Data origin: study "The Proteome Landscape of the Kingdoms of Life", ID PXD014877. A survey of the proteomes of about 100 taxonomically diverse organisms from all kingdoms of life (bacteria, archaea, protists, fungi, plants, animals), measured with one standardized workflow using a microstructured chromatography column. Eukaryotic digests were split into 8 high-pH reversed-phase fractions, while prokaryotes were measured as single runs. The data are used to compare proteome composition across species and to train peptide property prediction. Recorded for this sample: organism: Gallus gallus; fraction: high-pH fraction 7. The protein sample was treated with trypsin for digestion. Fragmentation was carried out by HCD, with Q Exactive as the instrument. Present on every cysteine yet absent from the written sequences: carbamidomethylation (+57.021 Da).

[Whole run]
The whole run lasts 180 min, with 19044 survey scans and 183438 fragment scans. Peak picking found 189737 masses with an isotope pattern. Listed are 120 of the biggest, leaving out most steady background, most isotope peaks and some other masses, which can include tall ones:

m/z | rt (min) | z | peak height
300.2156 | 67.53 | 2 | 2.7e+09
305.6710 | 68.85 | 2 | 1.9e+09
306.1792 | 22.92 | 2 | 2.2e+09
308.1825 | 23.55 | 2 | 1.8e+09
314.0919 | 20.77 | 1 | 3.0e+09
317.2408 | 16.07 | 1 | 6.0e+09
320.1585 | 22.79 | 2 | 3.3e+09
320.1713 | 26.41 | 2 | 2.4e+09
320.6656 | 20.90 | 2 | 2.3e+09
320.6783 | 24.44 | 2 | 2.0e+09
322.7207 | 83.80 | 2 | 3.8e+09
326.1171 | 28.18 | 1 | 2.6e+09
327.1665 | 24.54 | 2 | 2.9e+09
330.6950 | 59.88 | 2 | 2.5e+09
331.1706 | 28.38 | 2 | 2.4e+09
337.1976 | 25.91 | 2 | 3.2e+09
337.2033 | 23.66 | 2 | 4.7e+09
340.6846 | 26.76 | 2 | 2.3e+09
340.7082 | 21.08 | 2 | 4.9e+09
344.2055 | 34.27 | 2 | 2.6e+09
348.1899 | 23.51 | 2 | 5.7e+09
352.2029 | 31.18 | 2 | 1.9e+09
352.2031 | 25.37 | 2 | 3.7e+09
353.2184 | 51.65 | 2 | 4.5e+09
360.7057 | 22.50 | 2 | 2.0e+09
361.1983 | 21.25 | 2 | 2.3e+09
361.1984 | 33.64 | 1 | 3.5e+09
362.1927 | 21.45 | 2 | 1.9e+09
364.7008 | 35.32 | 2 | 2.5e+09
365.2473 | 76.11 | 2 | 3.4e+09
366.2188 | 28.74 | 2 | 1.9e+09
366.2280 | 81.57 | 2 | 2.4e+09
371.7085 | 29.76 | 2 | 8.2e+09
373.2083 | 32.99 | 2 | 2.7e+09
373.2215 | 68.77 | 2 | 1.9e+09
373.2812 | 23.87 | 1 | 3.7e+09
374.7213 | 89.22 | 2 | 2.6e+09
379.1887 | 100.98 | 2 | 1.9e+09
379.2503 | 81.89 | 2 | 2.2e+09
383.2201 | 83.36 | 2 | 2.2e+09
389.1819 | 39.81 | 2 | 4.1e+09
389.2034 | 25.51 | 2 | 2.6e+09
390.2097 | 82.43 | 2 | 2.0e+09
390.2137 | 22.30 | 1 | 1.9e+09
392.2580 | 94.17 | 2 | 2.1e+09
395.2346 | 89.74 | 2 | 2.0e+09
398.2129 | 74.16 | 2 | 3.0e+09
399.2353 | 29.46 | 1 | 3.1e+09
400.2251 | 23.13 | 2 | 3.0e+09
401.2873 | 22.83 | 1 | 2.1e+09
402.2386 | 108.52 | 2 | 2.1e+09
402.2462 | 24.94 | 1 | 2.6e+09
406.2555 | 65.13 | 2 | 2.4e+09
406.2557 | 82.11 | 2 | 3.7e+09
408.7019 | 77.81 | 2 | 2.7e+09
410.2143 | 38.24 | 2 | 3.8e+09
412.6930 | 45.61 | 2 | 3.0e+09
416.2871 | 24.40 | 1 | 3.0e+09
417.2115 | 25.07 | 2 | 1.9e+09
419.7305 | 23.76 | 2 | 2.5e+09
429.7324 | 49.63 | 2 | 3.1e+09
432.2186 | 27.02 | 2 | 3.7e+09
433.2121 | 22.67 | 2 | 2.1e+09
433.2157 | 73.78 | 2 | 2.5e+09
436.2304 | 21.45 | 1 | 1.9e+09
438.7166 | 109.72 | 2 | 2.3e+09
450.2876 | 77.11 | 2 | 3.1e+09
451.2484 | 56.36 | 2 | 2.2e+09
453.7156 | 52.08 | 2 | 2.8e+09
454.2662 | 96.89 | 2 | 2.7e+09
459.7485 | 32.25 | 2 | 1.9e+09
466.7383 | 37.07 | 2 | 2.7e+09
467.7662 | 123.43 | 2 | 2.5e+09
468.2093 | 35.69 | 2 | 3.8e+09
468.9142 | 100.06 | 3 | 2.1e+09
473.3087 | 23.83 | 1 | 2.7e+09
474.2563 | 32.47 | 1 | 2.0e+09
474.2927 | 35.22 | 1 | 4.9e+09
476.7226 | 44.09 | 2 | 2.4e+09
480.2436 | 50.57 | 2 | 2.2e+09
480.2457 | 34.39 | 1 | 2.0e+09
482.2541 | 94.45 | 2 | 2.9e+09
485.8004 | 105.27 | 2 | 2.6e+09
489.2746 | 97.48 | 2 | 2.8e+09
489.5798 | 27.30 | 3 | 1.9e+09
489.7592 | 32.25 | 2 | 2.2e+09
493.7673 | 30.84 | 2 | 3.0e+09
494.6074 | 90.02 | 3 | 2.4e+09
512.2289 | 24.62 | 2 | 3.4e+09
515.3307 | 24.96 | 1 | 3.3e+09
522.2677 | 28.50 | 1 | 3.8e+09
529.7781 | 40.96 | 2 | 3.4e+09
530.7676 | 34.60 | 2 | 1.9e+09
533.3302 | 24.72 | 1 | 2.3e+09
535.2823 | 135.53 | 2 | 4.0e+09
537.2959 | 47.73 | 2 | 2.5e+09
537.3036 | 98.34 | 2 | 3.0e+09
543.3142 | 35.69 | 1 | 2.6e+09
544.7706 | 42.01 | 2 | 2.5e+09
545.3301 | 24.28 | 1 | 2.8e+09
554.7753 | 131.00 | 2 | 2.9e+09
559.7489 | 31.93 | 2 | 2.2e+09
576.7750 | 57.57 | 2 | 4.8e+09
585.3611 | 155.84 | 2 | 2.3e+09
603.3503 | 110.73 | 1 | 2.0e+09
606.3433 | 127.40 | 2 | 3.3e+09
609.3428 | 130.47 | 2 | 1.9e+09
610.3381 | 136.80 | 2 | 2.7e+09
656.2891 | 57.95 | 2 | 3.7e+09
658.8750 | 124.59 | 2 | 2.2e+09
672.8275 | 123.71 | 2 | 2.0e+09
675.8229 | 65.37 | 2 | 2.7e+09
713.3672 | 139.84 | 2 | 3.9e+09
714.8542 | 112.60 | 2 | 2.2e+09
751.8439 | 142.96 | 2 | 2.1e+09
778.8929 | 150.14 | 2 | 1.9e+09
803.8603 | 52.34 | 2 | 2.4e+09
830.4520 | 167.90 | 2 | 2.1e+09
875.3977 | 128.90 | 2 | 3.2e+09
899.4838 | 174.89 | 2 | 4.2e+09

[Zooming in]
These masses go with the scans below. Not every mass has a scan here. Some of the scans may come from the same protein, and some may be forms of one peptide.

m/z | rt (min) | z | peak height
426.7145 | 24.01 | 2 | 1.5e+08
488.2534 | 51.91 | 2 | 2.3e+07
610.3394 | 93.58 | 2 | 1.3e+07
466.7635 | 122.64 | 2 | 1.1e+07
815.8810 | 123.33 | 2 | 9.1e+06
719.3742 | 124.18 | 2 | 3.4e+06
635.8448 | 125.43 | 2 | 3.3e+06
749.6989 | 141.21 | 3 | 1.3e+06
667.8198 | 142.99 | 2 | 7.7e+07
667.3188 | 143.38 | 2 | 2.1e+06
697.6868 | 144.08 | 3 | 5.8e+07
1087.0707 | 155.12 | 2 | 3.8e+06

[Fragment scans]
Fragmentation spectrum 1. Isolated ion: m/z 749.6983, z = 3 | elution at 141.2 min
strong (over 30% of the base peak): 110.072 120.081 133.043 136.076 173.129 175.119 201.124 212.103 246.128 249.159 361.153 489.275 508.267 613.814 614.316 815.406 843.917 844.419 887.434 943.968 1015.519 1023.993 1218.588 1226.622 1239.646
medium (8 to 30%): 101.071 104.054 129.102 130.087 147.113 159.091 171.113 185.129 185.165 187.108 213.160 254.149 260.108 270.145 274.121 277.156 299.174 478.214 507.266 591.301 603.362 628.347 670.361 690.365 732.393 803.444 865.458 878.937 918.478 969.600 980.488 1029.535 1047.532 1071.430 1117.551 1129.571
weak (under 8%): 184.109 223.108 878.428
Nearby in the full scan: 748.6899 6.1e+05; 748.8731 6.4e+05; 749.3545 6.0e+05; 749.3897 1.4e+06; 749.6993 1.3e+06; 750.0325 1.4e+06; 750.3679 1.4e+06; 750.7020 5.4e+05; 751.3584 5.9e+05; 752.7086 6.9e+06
Top hit: SLCLSGPNSITHDFTNISQR [almost certain]
Matched peaks:
- y1+, 175.12
- y7+, 865.46
- y8+, 980.49
- y9+, 1117.55
- y10+, 1218.59
- y14++, 815.41
- y15++, 843.92
- y16++, 887.43
- y17++, 943.97
- y18++, 1023.99
- b2+, 201.12
- b3+, 361.15
- y16-H2O++, 878.43
- a2+, 173.13
- imm. Q, 101.07
- imm. H, 110.07
- imm. F, 120.08
- imm. C(cam), 133.04
- y15++ isotope, 844.42
- y16-H2O++ isotope, 878.94

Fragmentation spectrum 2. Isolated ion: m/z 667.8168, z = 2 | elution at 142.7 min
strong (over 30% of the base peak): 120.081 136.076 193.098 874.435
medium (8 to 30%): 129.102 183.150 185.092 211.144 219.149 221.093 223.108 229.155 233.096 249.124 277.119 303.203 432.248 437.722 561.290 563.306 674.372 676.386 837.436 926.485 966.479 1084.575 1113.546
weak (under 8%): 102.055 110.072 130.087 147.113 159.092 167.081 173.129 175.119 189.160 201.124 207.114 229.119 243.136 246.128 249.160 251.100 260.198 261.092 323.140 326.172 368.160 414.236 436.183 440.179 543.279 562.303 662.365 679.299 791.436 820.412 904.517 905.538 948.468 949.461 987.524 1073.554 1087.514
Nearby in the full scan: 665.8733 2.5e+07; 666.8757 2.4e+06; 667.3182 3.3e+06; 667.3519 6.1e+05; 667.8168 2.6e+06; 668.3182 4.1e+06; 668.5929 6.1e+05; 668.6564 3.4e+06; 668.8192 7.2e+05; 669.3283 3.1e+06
Top hit: EMFSYLSSELK picked at isotope +1 [about even]
Matched peaks:
- y1+, 147.11
- y2+, 260.20
- y5+, 563.31
- y6+, 676.39
- y8+, 926.49
- y9+, 1073.55
- b2+, 261.09
- y1-H2O+, 129.10
- y1-NH3+, 130.09
- a1+, 102.06
- a2+, 233.10
- imm. F, 120.08
- imm. Y, 136.08

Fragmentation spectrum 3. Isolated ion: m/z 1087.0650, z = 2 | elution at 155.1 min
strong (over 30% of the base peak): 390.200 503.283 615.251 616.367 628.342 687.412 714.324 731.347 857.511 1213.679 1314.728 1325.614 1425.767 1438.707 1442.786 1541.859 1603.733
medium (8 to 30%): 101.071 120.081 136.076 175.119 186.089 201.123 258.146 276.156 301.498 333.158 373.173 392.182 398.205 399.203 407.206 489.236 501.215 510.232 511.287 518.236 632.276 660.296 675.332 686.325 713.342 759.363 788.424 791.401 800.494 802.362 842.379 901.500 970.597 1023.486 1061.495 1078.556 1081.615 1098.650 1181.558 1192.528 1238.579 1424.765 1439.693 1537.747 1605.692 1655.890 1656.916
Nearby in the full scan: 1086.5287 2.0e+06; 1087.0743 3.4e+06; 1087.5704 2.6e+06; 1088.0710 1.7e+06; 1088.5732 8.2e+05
Top hit: FGQGQNVQTDQIGLALLNEK [almost certain]
Matched peaks:
- y2+, 276.16
- y3+, 390.20
- y4+, 503.28
- y5+, 616.37
- y6+, 687.41
- y7+, 800.49
- y8+, 857.51
- y9+, 970.60
- y10+, 1098.65
- y11+, 1213.68
- y12+, 1314.73
- y13+, 1442.79
- y14+, 1541.86
- y15+, 1655.89
- b3+, 333.16
- b5+, 518.24
- b6+, 632.28
- b7+, 731.35
- y2-H2O+, 258.15
- y3-NH3+, 373.17
- y10-NH3+, 1081.62
- y13-H2O+, 1424.77
- y13-NH3+, 1425.77
- b5-NH3+, 501.22
- b6-NH3+, 615.25
- b7-H2O+, 713.34
- b7-NH3+, 714.32
- b8-NH3+, 842.38
- parent-NH3++, 1078.56
- GQ internal, 186.09
- imm. Q, 101.07
- imm. F, 120.08

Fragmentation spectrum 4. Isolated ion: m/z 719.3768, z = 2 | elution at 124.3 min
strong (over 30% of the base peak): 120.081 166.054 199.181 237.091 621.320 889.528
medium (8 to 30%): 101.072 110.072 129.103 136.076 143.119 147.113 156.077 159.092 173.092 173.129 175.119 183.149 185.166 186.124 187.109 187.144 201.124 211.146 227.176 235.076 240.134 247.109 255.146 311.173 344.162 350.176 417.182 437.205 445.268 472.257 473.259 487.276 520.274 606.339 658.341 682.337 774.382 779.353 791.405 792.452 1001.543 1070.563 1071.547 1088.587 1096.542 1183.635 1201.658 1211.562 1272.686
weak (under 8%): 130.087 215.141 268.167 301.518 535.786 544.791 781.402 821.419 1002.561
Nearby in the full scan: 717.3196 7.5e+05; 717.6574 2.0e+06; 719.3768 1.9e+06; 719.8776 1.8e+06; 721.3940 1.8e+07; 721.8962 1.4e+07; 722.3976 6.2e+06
Top hit: LLDTPHNPISLAM(ox) [almost certain]
Matched peaks:
- y1+, 166.05
- y2+, 237.09
- y3+, 350.18
- y4+, 437.21
- y10+, 1096.54
- y11+, 1211.56
- b2+, 227.18
- b7+, 791.41
- b9+, 1001.54
- b10+, 1088.59
- b10++, 544.79
- b11+, 1201.66
- b12+, 1272.69
- y2-CH4SO+, 173.09
- b7-NH3+, 774.38
- b10-H2O+, 1070.56
- b10-NH3+, 1071.55
- b10-H2O++, 535.79
- b11-H2O+, 1183.64
- a2+, 199.18
- imm. H, 110.07

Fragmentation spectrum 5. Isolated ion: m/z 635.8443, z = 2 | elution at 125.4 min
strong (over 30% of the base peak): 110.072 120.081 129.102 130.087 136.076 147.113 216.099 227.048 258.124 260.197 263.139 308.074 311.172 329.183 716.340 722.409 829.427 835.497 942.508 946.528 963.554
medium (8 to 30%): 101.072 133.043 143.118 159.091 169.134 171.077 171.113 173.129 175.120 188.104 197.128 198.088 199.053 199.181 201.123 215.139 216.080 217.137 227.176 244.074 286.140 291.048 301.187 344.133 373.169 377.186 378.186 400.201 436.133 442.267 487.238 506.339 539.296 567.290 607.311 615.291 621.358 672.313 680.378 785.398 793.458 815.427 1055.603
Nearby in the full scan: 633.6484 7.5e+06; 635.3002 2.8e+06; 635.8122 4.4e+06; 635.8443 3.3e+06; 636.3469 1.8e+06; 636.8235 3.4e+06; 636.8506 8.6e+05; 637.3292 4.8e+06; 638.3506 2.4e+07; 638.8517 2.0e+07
Top hit: NTLIITQSHLM [almost certain]
Matched peaks:
- y2+, 263.14
- y3+, 400.20
- y4+, 487.24
- y5+, 615.29
- y6+, 716.34
- y7+, 829.43
- y8+, 942.51
- y9+, 1055.60
- b2+, 216.10
- b3+, 329.18
- b4+, 442.27
- b2-H2O+, 198.09
- b3-H2O+, 311.17
- a2+, 188.10
- a3+, 301.19
- imm. Q, 101.07
- imm. H, 110.07

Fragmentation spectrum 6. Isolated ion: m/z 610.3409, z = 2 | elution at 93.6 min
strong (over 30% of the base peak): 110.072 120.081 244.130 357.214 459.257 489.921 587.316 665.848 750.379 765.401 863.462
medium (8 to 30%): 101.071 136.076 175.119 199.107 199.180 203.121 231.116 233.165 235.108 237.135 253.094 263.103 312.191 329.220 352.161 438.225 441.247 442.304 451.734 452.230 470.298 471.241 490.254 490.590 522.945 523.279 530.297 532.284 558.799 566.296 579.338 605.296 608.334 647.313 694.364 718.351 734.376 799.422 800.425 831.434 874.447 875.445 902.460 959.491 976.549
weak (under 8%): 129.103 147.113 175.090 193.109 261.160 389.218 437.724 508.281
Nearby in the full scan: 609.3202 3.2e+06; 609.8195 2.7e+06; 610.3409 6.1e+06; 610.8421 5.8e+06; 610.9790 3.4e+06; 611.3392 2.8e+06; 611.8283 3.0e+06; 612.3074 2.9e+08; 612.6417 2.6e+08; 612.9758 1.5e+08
Top hit: SGVLLYGAPGTGK [highly likely]
Matched peaks:
- y1+, 147.11
- y5+, 459.26
- y6+, 530.30
- y7+, 587.32
- y8+, 750.38
- y9+, 863.46
- y10+, 976.55
- b3+, 244.13
- b4+, 357.21
- b5+, 470.30
- y1-H2O+, 129.10
- y5-H2O+, 441.25
- a4+, 329.22
- a5+, 442.30
- imm. Y, 136.08

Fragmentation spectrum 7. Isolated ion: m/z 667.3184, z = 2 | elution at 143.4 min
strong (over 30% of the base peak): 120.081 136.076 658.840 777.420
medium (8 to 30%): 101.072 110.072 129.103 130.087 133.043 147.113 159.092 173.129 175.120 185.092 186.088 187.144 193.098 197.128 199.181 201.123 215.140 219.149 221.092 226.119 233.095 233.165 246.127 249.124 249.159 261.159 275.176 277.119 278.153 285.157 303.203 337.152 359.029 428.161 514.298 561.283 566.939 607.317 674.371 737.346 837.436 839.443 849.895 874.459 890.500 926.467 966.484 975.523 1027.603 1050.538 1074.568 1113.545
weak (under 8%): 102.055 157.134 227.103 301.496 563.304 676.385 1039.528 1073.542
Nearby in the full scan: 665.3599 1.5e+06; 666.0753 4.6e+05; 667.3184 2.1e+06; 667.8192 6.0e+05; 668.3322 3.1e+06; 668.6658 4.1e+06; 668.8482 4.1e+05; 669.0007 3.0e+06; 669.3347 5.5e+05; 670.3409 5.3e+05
Top hit: EMFSYLSSELK [highly likely]
Matched peaks:
- y1+, 147.11
- y5+, 563.30
- y6+, 676.39
- y7+, 839.44
- y8+, 926.47
- y9+, 1073.54
- y1-H2O+, 129.10
- y1-NH3+, 130.09
- a1+, 102.06
- a2+, 233.10
- imm. F, 120.08
- imm. Y, 136.08

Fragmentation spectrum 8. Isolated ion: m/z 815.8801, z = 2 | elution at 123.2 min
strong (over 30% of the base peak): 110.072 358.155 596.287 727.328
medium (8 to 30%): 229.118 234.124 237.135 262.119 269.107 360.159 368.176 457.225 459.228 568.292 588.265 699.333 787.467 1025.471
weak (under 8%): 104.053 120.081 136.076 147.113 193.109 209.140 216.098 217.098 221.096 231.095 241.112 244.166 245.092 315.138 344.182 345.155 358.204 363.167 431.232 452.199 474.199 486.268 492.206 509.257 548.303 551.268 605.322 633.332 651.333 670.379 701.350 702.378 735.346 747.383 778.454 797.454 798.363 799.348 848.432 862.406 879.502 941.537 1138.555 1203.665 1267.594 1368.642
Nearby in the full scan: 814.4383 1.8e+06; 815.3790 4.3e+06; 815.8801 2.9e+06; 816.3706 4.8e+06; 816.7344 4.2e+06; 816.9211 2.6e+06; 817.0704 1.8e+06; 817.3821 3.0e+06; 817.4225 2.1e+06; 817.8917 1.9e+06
Top hit: NFTELYDNFQNPK picked at isotope +1 [almost certain]
Matched peaks:
- y1+, 147.11
- y2+, 244.17
- y4+, 486.27
- y5+, 633.33
- y6+, 747.38
- y7+, 862.41
- y8+, 1025.47
- y9+, 1138.56
- y10+, 1267.59
- y11+, 1368.64
- b2+, 262.12
- b3+, 363.17
- b4+, 492.21
- b2-NH3+, 245.09
- b3-H2O+, 345.16
- b4-H2O+, 474.20
- b5-NH3+, 588.27
- a2+, 234.12
- imm. F, 120.08
- imm. Y, 136.08

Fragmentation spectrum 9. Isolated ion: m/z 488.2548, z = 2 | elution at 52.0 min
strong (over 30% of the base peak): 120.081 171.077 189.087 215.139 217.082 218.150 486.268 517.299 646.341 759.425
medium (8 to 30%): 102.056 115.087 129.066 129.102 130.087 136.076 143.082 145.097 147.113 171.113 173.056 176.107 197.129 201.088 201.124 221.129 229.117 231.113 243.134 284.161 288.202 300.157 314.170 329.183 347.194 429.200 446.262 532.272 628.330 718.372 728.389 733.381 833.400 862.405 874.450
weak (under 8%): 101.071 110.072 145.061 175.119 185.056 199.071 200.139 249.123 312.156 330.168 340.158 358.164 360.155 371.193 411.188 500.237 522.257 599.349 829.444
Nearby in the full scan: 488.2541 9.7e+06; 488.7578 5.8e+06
Top hit: TDIEAVEAK [almost certain]
Matched peaks:
- y1+, 147.11
- y2+, 218.15
- y3+, 347.19
- y4+, 446.26
- y5+, 517.30
- y6+, 646.34
- y7+, 759.43
- y8+, 874.45
- b2+, 217.08
- b3+, 330.17
- y1-H2O+, 129.10
- y1-NH3+, 130.09
- y2-H2O+, 200.14
- y2-NH3+, 201.12
- y3-H2O+, 329.18
- y6-H2O+, 628.33
- b2-H2O+, 199.07
- b3-H2O+, 312.16
- a2+, 189.09
- AV internal, 171.11
- EA internal, 201.09
- IE-CO internal, 215.14
- DI internal, 229.12
- IE internal, 243.13
- EAV internal, 300.16
- IEA internal, 314.17
- DIE internal, 358.16
- AVEA internal, 371.19
- DIEA internal, 429.20
- imm. E, 102.06

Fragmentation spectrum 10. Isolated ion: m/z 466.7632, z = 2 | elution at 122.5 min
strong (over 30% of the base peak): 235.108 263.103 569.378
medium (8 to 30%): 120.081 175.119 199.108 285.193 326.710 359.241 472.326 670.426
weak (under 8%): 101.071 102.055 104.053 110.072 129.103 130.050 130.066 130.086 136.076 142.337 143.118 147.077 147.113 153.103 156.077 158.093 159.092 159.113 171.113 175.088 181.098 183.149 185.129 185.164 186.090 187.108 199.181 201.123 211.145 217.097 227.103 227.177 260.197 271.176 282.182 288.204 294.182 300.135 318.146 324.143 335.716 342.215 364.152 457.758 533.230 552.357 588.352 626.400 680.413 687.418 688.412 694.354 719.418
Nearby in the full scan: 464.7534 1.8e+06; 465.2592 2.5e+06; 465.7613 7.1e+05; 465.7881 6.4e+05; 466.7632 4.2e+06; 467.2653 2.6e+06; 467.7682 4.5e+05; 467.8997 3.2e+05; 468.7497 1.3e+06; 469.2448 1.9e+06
Top hit: DFTPLALR [almost certain]
Matched peaks:
- y1+, 175.12
- y2+, 288.20
- y3+, 359.24
- y4+, 472.33
- y5+, 569.38
- y5++, 285.19
- y6+, 670.43
- y6++, 335.72
- b2+, 263.10
- b3+, 364.15
- y1-NH3+, 158.09
- y2-NH3+, 271.18
- y3-NH3+, 342.22
- y5-NH3+, 552.36
- y6-H2O++, 326.71
- a2+, 235.11
- parent-H2O++, 457.76
- TP-CO internal, 171.11
- TP-H2O internal, 181.10
- PL-CO internal, 183.15
- LA internal, 185.13
- TP internal, 199.11
- PL internal, 211.15
- PLA internal, 282.18
- imm. F, 120.08

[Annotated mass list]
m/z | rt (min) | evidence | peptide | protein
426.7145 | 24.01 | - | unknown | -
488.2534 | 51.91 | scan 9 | TDIEAVEAK | SEPSECS
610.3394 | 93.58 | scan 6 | SGVLLYGAPGTGK | PEX1
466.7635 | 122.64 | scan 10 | DFTPLALR | PEX1
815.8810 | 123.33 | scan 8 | NFTELYDNFQNPK picked at isotope +1 | PEX1
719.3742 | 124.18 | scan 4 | LLDTPHNPISLAM(ox) | SEPSECS
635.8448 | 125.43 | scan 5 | NTLIITQSHLM | PEX1
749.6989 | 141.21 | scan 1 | SLCLSGPNSITHDFTNISQR | PEX1
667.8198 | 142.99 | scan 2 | EMFSYLSSELK picked at isotope +1 (uncertain) | SEPSECS, if the peptide is right
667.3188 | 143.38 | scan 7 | EMFSYLSSELK | SEPSECS
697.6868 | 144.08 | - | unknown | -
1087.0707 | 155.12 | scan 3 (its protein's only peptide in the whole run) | FGQGQNVQTDQIGLALLNEK | PUS7L (rests on one peptide)

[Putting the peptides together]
- Scans 1, 5, 6, 8 and 10: 5 peptides of Peroxisomal ATPase PEX1 (PEX1, A0A8V0XEE6). These scans cover residues 829-836, 884-896, 1156-1175, 1234-1244 and 1261-1273 of its 1291 residues.
- Scans 4, 7 and 9: 3 peptides of O-phosphoseryl-tRNA(Sec) selenium transferase (SEPSECS, A0A8V0Y855). These scans cover residues 207-215, 350-360 and 370-382 of its 496 residues. Scan 2 may belong here too.